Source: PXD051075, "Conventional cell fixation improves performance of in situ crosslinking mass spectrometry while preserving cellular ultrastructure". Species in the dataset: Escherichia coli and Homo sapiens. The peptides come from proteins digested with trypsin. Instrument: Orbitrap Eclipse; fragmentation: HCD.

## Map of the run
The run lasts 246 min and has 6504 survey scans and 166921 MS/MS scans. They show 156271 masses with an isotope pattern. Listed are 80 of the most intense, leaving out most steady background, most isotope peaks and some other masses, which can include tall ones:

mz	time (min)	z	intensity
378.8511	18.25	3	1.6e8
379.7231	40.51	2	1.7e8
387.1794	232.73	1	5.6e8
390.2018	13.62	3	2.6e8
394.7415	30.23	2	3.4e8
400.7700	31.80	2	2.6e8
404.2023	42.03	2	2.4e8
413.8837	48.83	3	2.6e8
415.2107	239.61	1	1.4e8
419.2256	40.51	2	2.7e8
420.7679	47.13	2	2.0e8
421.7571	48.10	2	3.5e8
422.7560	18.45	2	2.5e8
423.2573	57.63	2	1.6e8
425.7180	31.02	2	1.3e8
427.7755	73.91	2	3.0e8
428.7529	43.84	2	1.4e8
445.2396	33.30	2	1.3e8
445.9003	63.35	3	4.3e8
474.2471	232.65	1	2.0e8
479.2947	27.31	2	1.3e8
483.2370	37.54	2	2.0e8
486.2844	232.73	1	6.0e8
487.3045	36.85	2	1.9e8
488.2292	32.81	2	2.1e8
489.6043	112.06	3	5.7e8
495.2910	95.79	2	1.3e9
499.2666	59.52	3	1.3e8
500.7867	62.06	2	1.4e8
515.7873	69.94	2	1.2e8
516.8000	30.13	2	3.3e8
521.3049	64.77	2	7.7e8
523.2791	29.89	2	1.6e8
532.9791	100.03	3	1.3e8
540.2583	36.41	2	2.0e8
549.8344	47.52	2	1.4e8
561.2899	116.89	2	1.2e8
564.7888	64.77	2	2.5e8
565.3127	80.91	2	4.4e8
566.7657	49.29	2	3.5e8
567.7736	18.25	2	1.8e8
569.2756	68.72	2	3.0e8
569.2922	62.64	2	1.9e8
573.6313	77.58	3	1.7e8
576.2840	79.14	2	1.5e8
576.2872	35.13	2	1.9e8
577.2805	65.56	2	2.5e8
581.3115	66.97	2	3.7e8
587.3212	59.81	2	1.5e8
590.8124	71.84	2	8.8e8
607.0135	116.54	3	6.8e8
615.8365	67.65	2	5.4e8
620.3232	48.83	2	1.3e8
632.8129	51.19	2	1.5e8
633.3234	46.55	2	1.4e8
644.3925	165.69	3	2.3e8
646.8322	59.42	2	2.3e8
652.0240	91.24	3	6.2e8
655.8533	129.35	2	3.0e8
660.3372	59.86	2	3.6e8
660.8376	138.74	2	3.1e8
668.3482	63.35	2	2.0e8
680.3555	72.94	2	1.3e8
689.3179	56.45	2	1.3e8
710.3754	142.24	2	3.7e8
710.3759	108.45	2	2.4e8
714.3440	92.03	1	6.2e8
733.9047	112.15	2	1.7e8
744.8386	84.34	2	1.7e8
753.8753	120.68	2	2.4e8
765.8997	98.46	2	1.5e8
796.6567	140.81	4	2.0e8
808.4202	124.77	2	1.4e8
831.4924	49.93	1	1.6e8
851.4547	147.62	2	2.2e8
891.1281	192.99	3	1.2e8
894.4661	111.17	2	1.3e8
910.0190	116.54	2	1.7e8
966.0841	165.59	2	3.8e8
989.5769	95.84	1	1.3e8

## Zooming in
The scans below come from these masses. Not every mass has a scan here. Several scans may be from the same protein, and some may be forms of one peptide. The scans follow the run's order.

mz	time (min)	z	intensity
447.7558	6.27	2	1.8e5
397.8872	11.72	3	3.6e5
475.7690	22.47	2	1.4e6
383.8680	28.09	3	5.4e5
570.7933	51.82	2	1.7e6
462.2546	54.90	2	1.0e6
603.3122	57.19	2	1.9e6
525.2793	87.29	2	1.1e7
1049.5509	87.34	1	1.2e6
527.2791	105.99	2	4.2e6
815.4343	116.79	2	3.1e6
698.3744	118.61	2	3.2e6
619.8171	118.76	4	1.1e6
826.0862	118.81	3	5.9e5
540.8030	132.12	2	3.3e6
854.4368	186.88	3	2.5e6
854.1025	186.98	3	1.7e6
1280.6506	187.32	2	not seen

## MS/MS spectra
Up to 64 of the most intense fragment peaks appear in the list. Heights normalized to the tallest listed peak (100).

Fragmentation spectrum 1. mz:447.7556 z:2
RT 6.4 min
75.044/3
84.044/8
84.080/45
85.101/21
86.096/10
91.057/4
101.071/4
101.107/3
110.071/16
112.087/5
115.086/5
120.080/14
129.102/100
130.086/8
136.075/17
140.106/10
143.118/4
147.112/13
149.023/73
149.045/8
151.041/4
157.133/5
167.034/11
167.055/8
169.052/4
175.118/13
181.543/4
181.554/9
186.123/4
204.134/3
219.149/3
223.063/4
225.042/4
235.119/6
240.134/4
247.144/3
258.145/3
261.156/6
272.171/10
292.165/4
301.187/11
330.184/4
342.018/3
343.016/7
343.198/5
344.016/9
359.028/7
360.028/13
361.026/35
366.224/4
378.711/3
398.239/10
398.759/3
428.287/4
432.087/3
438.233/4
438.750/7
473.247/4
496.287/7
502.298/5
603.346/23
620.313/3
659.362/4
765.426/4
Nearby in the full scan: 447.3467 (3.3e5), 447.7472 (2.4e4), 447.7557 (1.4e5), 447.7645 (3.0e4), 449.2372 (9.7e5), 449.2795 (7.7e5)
Fragment matches:
- 147.112: y1 +K
- 261.156: y2 +N
- 502.298: y4 +GK[Propionyl]
- 603.346: y5 +T
- 366.224: y6²⁺ +K
- 292.165: b2 +YK
- 129.102: y1-H2O
- 130.086: y1-NH3
- 438.750: parent-H2O²⁺
- 84.080: Imm-K-NH3
- 101.107: Imm-K
- 136.075: Imm-Y
Best match: YKTGK[Propionyl]NK
Confidence in the match: 40%
Could also be: none

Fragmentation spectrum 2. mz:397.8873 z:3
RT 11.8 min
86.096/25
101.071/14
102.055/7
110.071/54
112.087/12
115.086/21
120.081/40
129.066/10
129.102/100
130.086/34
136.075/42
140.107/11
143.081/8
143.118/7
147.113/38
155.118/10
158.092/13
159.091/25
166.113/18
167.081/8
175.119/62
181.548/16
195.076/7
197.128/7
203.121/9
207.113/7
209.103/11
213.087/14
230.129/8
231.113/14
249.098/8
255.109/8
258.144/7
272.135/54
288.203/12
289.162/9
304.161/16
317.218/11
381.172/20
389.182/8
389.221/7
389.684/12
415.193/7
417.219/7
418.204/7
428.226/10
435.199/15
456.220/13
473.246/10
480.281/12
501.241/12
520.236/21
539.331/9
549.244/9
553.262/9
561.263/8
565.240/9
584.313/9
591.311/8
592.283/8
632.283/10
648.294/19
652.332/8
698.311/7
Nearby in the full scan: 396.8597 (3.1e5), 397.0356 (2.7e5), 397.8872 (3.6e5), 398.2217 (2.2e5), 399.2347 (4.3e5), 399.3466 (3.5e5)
Fragment matches:
- 147.113: y1 +K
- 317.218: y3 +GL
- 480.281: y4 +Y
- 272.135: b2 +RD
- 456.220: b4 +PS
- 584.313: b5 +K
- 129.102: y1-H2O
- 130.086: y1-NH3
- 591.311: y5-NH3
- 255.109: b2-NH3
- 428.226: a4
- 86.096: Imm-L/I
- 101.071: Imm-Q
- 112.087: Imm-R-NH3
- 136.075: Imm-Y
Best match: RDPSKQYGLK
Confidence in the match: 99%
Could also be: none

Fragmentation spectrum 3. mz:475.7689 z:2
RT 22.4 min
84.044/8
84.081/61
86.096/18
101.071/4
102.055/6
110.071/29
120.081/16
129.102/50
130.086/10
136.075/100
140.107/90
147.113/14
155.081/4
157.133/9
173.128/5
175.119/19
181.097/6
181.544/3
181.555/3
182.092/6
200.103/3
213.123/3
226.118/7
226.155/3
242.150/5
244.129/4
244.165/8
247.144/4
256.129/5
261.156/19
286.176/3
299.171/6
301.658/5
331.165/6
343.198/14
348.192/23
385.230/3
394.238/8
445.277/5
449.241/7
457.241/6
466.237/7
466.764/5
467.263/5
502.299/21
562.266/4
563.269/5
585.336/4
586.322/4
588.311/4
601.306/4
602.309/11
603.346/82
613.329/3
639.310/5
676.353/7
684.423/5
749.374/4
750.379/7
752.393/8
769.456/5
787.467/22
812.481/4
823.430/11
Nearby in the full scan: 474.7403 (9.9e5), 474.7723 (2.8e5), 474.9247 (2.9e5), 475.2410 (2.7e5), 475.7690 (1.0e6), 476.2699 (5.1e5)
Fragment matches:
- 147.113: y1 +K
- 261.156: y2 +N
- 445.277: y3 +K[Propionyl]
- 502.299: y4 +G
- 603.346: y5 +T
- 787.467: y6 +K[Propionyl]
- 394.238: y6²⁺
- 348.192: b2 +YK[Propionyl]
- 449.241: b3 +T
- 129.102: y1-H2O
- 130.086: y1-NH3
- 244.129: y2-NH3
- 585.336: y5-H2O
- 586.322: y5-NH3
- 769.456: y6-H2O
- 385.230: y6-H2O²⁺
- 331.165: b2-NH3
- 466.764: parent-H2O²⁺
- 242.150: internal GK[Propionyl]
- 286.176: internal K[Propionyl]T
- 299.171: internal K[Propionyl]N
- 343.198: internal K[Propionyl]TG
- 457.241: internal TGK[Propionyl]N
- 84.081: Imm-K-NH3
- 136.075: Imm-Y
- 467.263: parent-H2O²⁺ M+1
Best match: YK[Propionyl]TGK[Propionyl]NK
Confidence in the match: 90%
Could also be: none

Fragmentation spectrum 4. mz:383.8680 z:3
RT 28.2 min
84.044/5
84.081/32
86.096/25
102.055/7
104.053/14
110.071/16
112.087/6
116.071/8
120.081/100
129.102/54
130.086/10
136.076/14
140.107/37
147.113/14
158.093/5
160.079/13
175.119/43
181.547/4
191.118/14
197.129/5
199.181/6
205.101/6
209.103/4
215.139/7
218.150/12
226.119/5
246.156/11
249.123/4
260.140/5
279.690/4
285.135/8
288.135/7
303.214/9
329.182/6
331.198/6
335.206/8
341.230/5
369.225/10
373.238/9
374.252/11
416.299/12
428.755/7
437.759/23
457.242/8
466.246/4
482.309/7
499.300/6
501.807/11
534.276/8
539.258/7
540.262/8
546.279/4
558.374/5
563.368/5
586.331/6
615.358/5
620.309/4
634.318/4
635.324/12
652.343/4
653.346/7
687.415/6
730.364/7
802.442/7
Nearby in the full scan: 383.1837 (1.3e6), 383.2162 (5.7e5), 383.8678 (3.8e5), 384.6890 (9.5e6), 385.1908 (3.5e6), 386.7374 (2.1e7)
Fragment matches:
- 175.119: y1 +R
- 246.156: y2 +A
- 374.252: y3 +K
- 558.374: y4 +K[Propionyl]
- 279.690: y4²⁺
- 687.415: y5 +E
- 802.442: y6 +D
- 466.246: y7²⁺ +E
- 158.093: y1-NH3
- 335.206: y5-H2O²⁺
- 457.242: y7-H2O²⁺
- 191.118: a2
- 84.044: Imm-E-H2O
- 84.081: Imm-K-NH3
- 102.055: Imm-E
- 112.087: Imm-R-NH3
- 120.081: Imm-F
Best match: AFEDEK[Propionyl]KAR
Confidence in the match: 85%
Could also be: none

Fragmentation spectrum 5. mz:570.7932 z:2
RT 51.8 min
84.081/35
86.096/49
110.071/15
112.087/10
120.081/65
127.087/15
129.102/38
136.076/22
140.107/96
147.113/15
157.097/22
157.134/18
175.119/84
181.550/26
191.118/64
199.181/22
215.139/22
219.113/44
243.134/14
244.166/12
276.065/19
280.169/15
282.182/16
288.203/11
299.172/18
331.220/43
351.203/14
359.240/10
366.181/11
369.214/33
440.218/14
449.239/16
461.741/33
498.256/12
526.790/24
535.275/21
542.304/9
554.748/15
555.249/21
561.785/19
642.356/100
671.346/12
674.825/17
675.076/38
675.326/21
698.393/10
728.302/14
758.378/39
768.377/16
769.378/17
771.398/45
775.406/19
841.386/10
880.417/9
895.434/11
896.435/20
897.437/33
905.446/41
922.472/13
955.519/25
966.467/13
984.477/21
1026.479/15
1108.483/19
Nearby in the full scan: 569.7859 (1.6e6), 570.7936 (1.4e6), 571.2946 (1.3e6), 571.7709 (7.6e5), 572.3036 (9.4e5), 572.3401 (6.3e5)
Fragment matches:
- 175.119: y1 +R
- 331.220: y2 +R
- 280.169: y4²⁺ +VE
- 775.406: y6 +SE
- 922.472: y7 +F
- 461.741: y7²⁺
- 535.275: y8²⁺ +F
- 219.113: b2 +AF
- 366.181: b3 +F
- 966.467: b8
- 542.304: y4-NH3
- 671.346: y5-NH3
- 758.378: y6-NH3
- 905.446: y7-NH3
- 191.118: a2
- 561.785: parent-H2O²⁺
- 112.087: Imm-R-NH3
- 120.081: Imm-F
Best match: AFFSEVERR
Confidence in the match: 99%
Could also be: none

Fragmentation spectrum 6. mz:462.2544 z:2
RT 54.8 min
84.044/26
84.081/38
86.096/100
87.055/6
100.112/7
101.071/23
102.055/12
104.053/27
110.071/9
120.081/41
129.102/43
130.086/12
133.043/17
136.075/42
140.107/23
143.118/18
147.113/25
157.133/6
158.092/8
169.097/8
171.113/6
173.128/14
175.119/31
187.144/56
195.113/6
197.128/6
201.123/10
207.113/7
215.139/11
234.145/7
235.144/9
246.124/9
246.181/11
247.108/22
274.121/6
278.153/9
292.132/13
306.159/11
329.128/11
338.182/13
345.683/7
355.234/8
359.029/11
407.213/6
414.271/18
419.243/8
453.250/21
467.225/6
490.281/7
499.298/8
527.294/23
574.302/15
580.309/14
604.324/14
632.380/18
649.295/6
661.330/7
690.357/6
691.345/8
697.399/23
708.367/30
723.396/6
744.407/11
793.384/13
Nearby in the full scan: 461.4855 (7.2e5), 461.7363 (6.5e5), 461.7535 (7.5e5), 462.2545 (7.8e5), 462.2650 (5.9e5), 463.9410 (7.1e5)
Fragment matches:
- 175.119: y1 +R
- 338.182: y2 +Y
- 467.225: y3 +E
- 580.309: y4 +L
- 708.367: y5 +Q
- 215.139: b2 +TL
- 158.092: y1-NH3
- 690.357: y5-H2O
- 691.345: y5-NH3
- 345.683: y5-H2O²⁺
- 197.128: b2-H2O
- 187.144: a2
- 355.234: internal LQL
- 84.044: Imm-E-H2O
- 86.096: Imm-L/I
- 101.071: Imm-Q
- 102.055: Imm-E
- 136.075: Imm-Y
Best match: TLQLEYR as its M+1 isotope
Confidence in the match: 90%
Could also be: none

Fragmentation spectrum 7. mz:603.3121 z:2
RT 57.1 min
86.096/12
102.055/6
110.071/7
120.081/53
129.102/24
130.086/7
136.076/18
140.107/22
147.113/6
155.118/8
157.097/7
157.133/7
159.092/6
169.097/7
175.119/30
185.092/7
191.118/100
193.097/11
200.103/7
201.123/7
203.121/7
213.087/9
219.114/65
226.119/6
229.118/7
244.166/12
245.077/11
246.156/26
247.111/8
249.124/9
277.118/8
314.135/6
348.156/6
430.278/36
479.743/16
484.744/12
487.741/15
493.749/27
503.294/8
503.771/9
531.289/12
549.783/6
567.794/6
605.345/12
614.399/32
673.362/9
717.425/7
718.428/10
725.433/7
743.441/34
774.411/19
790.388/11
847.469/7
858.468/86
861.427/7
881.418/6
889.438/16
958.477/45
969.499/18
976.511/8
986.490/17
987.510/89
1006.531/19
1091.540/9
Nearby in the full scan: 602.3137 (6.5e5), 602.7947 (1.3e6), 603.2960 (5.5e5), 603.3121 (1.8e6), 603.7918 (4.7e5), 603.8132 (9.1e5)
Relative to scan 4, this peptide measures about 56.03 Da heavier. The peaks in common include that scan's y1 and y2. Moved by the same mass: that scan's y3 to 430.278, y4 to 614.399, y5 to 743.441, y6 to 858.468.
Fragment matches:
- 175.119: y1 +R
- 246.156: y2 +A
- 430.278: y3 +K[Propionyl]
- 614.399: y4 +K[Propionyl]
- 743.441: y5 +E
- 858.468: y6 +D
- 987.510: y7 +E
- 567.794: y8²⁺ +F
- 219.114: b2 +AF
- 348.156: b3 +E
- 725.433: y5-H2O
- 969.499: y7-H2O
- 191.118: a2
- 245.077: internal ED
- 249.124: internal FE-CO
- 277.118: internal FE
- 102.055: Imm-E
- 120.081: Imm-F
Best match: AFEDEK[Propionyl]K[Propionyl]AR
Confidence in the match: 90%
Could also be: none

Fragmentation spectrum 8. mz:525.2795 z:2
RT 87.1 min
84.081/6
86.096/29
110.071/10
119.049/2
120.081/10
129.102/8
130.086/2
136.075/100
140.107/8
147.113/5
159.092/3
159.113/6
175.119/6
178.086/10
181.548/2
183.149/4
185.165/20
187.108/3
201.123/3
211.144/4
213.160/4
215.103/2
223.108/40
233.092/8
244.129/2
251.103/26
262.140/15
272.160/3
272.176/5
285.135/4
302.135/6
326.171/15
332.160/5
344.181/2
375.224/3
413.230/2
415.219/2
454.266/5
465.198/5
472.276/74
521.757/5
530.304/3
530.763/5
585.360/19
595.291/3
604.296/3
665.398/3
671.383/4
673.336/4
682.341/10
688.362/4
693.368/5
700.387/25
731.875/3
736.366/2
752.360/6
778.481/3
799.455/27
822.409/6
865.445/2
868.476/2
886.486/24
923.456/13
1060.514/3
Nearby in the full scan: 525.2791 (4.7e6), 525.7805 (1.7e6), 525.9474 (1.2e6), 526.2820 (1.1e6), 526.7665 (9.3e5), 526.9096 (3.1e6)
Fragment matches:
- 147.113: y1 +K
- 262.140: y2 +D
- 375.224: y3 +L
- 472.276: y4 +P
- 585.360: y5 +I
- 700.387: y6 +D
- 799.455: y7 +V
- 886.486: y8 +S
- 251.103: b2 +YS
- 465.198: b4 +VD
- 129.102: y1-H2O
- 130.086: y1-NH3
- 244.129: y2-H2O
- 454.266: y4-H2O
- 868.476: y8-H2O
- 233.092: b2-H2O
- 332.160: b3-H2O
- 223.108: a2
- 159.113: internal SV-CO
- 183.149: internal IP-CO
- 187.108: internal SV
- 211.144: internal IP
- 215.103: internal VD
- 302.135: internal SVD
- 326.171: internal DIP
- 415.219: internal SVDI
- 84.081: Imm-K-NH3
- 86.096: Imm-L/I
- 136.075: Imm-Y
Best match: YSVDIPLDK
Confidence in the match: 99%
Could also be: none
Probably co-isolated: LVGVFHTEYGALNR (3+, m/z 525.95): y1 175.119, b2 213.160, y5 530.304, y6 693.368, y7 822.409, y8 923.456, y9 1060.514

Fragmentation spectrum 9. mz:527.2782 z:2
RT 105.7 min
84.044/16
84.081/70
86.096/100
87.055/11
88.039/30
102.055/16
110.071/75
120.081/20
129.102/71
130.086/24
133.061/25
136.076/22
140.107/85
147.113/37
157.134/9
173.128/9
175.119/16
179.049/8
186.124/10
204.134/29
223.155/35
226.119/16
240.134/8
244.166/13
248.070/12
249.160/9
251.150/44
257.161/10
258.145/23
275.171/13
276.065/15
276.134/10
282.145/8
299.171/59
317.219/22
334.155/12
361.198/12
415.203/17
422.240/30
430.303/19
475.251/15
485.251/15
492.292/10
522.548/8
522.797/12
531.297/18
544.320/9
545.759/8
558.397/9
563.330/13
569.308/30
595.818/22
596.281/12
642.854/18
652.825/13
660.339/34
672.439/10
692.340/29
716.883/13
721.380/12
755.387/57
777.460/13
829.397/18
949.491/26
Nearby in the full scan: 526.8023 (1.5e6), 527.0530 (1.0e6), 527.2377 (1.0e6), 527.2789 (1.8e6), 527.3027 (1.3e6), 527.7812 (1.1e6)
Fragment matches:
- 147.113: y1 +K
- 275.171: y2 +Q
- 422.240: y3 +F
- 569.308: y4 +F
- 755.387: y5 +W
- 299.171: b2 +NK[Propionyl]
- 485.251: b3 +W
- 129.102: y1-H2O
- 130.086: y1-NH3
- 257.161: y2-H2O
- 258.145: y2-NH3
- 282.145: b2-NH3
- 87.055: a1
- 84.044: Imm-Q-NH3
- 84.081: Imm-K-NH3
- 120.081: Imm-F
Best match: NK[Propionyl]WFFQK
Confidence in the match: 90%
Could also be: none

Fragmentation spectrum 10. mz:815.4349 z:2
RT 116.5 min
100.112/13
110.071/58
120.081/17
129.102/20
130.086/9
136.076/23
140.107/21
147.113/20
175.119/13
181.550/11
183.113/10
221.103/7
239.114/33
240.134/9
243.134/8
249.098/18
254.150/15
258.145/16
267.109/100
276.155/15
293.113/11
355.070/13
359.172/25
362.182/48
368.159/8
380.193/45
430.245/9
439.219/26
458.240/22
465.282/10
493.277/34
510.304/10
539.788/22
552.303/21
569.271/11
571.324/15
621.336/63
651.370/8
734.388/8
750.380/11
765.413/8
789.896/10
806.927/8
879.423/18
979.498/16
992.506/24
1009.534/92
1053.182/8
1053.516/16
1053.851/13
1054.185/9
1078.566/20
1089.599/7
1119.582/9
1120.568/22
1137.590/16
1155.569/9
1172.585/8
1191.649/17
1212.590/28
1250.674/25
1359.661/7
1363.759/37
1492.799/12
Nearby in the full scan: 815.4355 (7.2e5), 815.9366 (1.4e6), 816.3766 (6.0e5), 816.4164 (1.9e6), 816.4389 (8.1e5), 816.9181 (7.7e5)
Fragment matches:
- 147.113: y1 +K
- 276.155: y2 +E
- 439.219: y3 +Y
- 552.303: y4 +L
- 651.370: y5 +V
- 765.413: y6 +N
- 1009.534: y8 +PF
- 1137.590: y9 +Q
- 1250.674: y10 +L
- 1363.759: y11 +L
- 1492.799: y12 +E
- 267.109: b2 +HE
- 380.193: b3 +L
- 493.277: b4 +L
- 621.336: b5 +Q
- 979.498: b8 +PFN
- 1078.566: b9 +V
- 539.788: b9²⁺
- 1191.649: b10 +L
- 129.102: y1-H2O
- 130.086: y1-NH3
- 258.145: y2-H2O
- 992.506: y8-NH3
- 1119.582: y9-H2O
- 1120.568: y9-NH3
- 249.098: b2-H2O
- 362.182: b3-H2O
- 239.114: a2
- 465.282: a4
- 806.927: parent-NH3²⁺
- 243.134: internal EL
- 293.113: internal YE
- 359.172: internal PFN
- 458.240: internal PFNV
- 571.324: internal PFNVL
- 734.388: internal PFNVLY
- 110.071: Imm-H
- 120.081: Imm-F
- 136.076: Imm-Y
Best match: HELLQPFNVLYEK
Confidence in the match: 99%
Could also be: none

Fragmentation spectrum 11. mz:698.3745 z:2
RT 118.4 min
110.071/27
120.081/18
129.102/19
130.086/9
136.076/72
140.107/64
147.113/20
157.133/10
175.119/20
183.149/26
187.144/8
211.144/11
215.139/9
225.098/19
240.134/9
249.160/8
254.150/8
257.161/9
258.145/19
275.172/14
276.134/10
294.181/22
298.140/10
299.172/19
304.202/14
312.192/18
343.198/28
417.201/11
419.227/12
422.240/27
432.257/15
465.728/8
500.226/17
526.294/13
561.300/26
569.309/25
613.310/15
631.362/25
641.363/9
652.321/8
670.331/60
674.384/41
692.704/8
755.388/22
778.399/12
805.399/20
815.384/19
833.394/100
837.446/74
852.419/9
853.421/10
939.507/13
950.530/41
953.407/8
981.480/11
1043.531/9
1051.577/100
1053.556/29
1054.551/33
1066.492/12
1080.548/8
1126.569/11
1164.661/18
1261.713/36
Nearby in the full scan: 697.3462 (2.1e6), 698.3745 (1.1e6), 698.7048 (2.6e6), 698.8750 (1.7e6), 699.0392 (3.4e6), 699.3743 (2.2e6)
Compared with scan 9, the neutral mass is about 342.19 Da heavier. Recurring here: that scan's y1, y2, y3, y4 and y5. Moved by the same mass: that scan's b2 to 641.363 (b5 here).
Fragment matches:
- 147.113: y1 +K
- 275.172: y2 +Q
- 422.240: y3 +F
- 569.309: y4 +F
- 755.388: y5 +W
- 939.507: y6 +K[Propionyl]
- 1053.556: y7 +N
- 343.198: b3 +TGK[Propionyl]
- 641.363: b5 +NK[Propionyl]
- 129.102: y1-H2O
- 130.086: y1-NH3
- 257.161: y2-H2O
- 258.145: y2-NH3
- 120.081: Imm-F
- 1054.551: y7 M+1
Best match: TGK[Propionyl]NK[Propionyl]WFFQK
Confidence in the match: 90%
Could also be: none

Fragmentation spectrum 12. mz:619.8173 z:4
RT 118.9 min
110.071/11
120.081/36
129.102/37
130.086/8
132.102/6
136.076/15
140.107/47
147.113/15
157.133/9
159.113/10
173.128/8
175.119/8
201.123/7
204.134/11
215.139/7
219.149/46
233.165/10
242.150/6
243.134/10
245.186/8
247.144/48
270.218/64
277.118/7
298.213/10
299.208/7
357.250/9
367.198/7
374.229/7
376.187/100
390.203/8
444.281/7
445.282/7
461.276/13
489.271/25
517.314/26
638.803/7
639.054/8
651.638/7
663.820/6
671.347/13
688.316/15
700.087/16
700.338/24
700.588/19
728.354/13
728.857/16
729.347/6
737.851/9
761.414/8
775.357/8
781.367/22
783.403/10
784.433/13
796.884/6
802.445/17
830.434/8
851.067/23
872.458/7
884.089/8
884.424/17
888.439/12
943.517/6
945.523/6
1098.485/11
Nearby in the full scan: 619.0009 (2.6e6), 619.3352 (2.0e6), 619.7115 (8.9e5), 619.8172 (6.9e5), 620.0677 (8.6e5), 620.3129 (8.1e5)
Fragment matches:
- 147.113: y1 +K
- 357.250: y3 +PL
- 444.281: y4 +S
- 888.439: y7 +C[Carbamidomethyl]HF
- 688.316: y11²⁺
- 737.851: y12²⁺ +V
- 781.367: y13²⁺ +S
- 299.208: b3 +KGI
- 517.314: b5 +AF
- 802.445: b8 +PTS
- 129.102: y1-H2O
- 130.086: y1-NH3
- 784.433: b8-H2O
- 242.150: internal GIA
- 110.071: Imm-H
- 120.081: Imm-F
Best match: KGIAFPTSISVNNC[Carbamidomethyl]VC[Carbamidomethyl]HFSPLK
Confidence in the match: 99%
Could also be: none

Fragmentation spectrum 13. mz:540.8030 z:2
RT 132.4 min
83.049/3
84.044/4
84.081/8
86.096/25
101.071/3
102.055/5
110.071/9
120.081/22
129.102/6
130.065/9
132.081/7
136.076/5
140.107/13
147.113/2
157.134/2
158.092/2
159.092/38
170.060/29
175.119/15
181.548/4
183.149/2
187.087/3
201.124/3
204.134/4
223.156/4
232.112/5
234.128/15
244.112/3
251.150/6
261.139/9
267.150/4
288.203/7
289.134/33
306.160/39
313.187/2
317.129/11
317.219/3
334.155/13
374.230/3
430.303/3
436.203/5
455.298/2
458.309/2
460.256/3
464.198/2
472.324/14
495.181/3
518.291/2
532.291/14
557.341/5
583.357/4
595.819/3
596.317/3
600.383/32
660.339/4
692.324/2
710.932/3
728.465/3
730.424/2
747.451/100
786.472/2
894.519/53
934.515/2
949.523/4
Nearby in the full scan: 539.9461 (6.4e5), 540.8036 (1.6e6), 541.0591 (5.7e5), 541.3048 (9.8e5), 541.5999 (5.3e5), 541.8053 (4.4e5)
Fragment matches:
- 175.119: y1 +R
- 288.203: y2 +L
- 472.324: y3 +K[Propionyl]
- 600.383: y4 +Q
- 747.451: y5 +F
- 374.230: y5²⁺
- 894.519: y6 +F
- 334.155: b2 +WF
- 158.092: y1-NH3
- 455.298: y3-NH3
- 583.357: y4-NH3
- 730.424: y5-NH3
- 306.160: a2
- 532.291: parent-NH3²⁺
- 313.187: internal QK[Propionyl]
- 460.256: internal FQK[Propionyl]
- 84.044: Imm-Q-NH3
- 86.096: Imm-L/I
- 101.071: Imm-Q
- 120.081: Imm-F
- 159.092: Imm-W
Best match: WFFQK[Propionyl]LR
Confidence in the match: 90%
Could also be: none

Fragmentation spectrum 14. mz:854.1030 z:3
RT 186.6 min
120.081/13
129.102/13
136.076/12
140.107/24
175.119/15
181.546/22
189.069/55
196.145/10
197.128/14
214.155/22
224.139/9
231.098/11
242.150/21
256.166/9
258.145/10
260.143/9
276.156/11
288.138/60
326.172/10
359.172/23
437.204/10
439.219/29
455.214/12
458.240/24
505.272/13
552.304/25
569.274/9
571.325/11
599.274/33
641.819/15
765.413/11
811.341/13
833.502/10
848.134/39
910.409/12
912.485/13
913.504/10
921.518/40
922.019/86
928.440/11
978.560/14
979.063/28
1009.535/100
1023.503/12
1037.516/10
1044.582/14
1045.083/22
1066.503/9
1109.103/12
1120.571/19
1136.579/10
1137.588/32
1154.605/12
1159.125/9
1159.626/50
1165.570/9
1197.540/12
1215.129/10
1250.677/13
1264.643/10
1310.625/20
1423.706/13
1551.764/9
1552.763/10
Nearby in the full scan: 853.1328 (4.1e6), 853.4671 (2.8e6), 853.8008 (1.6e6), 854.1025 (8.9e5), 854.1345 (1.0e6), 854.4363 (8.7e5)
Compared with scan 10, the neutral mass is about 930.43 Da heavier. The peaks in common include that scan's y2, y3, y4, y6, y8, y9 and y10. Shifted by that mass: scan 10's b2 to 1197.540 (b10 here), b3 to 1310.625 (b11 here), b4 to 1423.706 (b12 here), b5 to 1551.764 (b13 here).
Fragment matches:
- 276.156: y2 +EK
- 439.219: y3 +Y
- 552.304: y4 +L
- 765.413: y6 +NV
- 912.485: y7 +F
- 1009.535: y8 +P
- 505.272: y8²⁺
- 1137.588: y9 +Q
- 1250.677: y10 +L
- 1215.129: y20²⁺
- 189.069: b2 +MG
- 288.138: b3 +V
- 1197.540: b10
- 599.274: b10²⁺
- 1310.625: b11 +L
- 1423.706: b12 +L
- 1551.764: b13 +Q
- 129.102: y1-H2O
- 258.145: y2-H2O
- 1120.571: y9-NH3
- 260.143: a3
- 214.155: internal LQ-CO
- 242.150: internal LQ
- 256.166: internal AK[Propionyl]
- 359.172: internal PFN
- 458.240: internal PFNV
- 571.325: internal PFNVL
- 120.081: Imm-F
- 136.076: Imm-Y
- 1552.763: b13 M+1
Best match: MGVVEC[Carbamidomethyl]AK[Propionyl]HELLQPFNVLYEK
Confidence in the match: 85%
Could also be: none

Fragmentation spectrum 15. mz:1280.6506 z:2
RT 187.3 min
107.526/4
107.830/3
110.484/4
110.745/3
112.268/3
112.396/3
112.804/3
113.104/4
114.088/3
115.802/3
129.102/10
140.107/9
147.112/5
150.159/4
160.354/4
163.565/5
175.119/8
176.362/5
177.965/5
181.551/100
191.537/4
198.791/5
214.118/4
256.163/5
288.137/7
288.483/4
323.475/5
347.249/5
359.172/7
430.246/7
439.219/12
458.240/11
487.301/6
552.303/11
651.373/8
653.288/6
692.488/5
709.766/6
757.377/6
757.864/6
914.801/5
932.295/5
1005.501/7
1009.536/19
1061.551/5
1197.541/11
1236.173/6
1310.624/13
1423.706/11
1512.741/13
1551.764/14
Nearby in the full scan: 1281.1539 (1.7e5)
Fragment matches:
- 147.112: y1 +K
- 439.219: y3 +YE
- 552.303: y4 +L
- 651.373: y5 +V
- 1009.536: y8 +PFN
- 288.137: b3 +MGV
- 1197.541: b10
- 1310.624: b11 +L
- 1423.706: b12 +L
- 1551.764: b13 +Q
- 1061.551: b18²⁺
- 129.102: y1-H2O
- 256.163: internal GVV
- 359.172: internal PFN
- 458.240: internal PFNV
Best match: MGVVEC[Carbamidomethyl]AK[Propionyl]HELLQPFNVLYEK
Confidence in the match: 30%
Could also be: none

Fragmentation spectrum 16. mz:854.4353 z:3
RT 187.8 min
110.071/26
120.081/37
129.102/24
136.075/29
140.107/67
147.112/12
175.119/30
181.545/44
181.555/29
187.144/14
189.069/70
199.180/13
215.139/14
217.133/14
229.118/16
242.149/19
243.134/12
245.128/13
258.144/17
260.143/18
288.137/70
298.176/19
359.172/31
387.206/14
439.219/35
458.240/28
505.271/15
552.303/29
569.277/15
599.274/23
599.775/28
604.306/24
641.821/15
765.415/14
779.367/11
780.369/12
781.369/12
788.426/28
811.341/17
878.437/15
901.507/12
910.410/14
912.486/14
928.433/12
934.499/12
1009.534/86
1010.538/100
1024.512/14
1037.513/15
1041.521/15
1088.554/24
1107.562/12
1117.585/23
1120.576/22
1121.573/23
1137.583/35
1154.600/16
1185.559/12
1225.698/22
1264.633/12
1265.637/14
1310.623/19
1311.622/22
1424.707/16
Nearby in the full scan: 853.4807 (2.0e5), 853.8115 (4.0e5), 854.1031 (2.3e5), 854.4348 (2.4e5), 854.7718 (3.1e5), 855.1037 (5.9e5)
Fragment matches:
- 147.112: y1 +K
- 439.219: y3 +YE
- 552.303: y4 +L
- 765.415: y6 +NV
- 912.486: y7 +F
- 1009.534: y8 +P
- 505.271: y8²⁺
- 1137.583: y9 +Q
- 189.069: b2 +MG
- 288.137: b3 +V
- 387.206: b4 +V
- 599.775: b10²⁺
- 1311.622: b11 +L
- 1424.707: b12 +L
- 129.102: y1-H2O
- 258.144: y2-H2O
- 1120.576: y9-NH3
- 934.499: y15-H2O²⁺
- 260.143: a3
- 215.139: internal EL-CO
- 217.133: internal PF-CO
- 229.118: internal VE
- 242.149: internal LQ
- 243.134: internal EL
- 245.128: internal PF
- 359.172: internal PFN
- 458.240: internal PFNV
- 110.071: Imm-H
- 120.081: Imm-F
- 136.075: Imm-Y
- 1010.538: y8 M+1
- 1121.573: y9-NH3 M+1
Best match: MGVVEC[Carbamidomethyl]AK[Carbamidomethyl]HELLQPFNVLYEK
Confidence in the match: 50%
Could also be: MGVVEC[Carbamidomethyl]AKH[Carbamidomethyl]ELLQPFNVLYEK - 15%

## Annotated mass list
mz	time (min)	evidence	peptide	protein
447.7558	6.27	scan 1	YKTGK[Propionyl]NK (only a guess)	RPL27, if the peptide is right
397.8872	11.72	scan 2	RDPSKQYGLK	PA2G4
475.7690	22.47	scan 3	YK[Propionyl]TGK[Propionyl]NK	RPL27
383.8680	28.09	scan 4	AFEDEK[Propionyl]KAR	PA2G4
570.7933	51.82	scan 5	AFFSEVERR	PA2G4
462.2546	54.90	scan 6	TLQLEYR as its M+1 isotope	CPNE1
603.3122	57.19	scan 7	AFEDEK[Propionyl]K[Propionyl]AR	PA2G4
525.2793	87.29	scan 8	YSVDIPLDK	RPL27
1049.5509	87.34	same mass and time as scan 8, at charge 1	YSVDIPLDK	RPL27
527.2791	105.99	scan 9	NK[Propionyl]WFFQK	RPL27
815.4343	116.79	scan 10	HELLQPFNVLYEK	PA2G4
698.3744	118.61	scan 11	TGK[Propionyl]NK[Propionyl]WFFQK	RPL27
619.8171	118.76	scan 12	KGIAFPTSISVNNC[Carbamidomethyl]VC[Carbamidomethyl]HFSPLK	PA2G4
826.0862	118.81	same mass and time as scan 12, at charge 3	KGIAFPTSISVNNC[Carbamidomethyl]VC[Carbamidomethyl]HFSPLK	PA2G4
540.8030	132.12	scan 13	WFFQK[Propionyl]LR	RPL27
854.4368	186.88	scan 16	MGVVEC[Carbamidomethyl]AK[Carbamidomethyl]HELLQPFNVLYEK (only a guess)	PA2G4, if the peptide is right
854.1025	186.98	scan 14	MGVVEC[Carbamidomethyl]AK[Propionyl]HELLQPFNVLYEK	PA2G4
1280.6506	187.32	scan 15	MGVVEC[Carbamidomethyl]AK[Propionyl]HELLQPFNVLYEK (only a guess)	PA2G4, if the peptide is right

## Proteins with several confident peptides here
- Scans 2, 4, 5, 7, 10, 12 and 14: 6 peptides of Proliferation-associated protein 2G4 (PA2G4, Q9UQ80). These scans cover residues 72-93, 249-258, 264-272 and 282-311 of its 394 residues. Scans 15 and 16 may belong here too.
- Scans 3, 8, 9, 11 and 13: 5 peptides of Large ribosomal subunit protein eL27 (RPL27, P61353). These scans cover residues 85-93 and 122-135 of its 136 residues. Scan 1 may belong here too.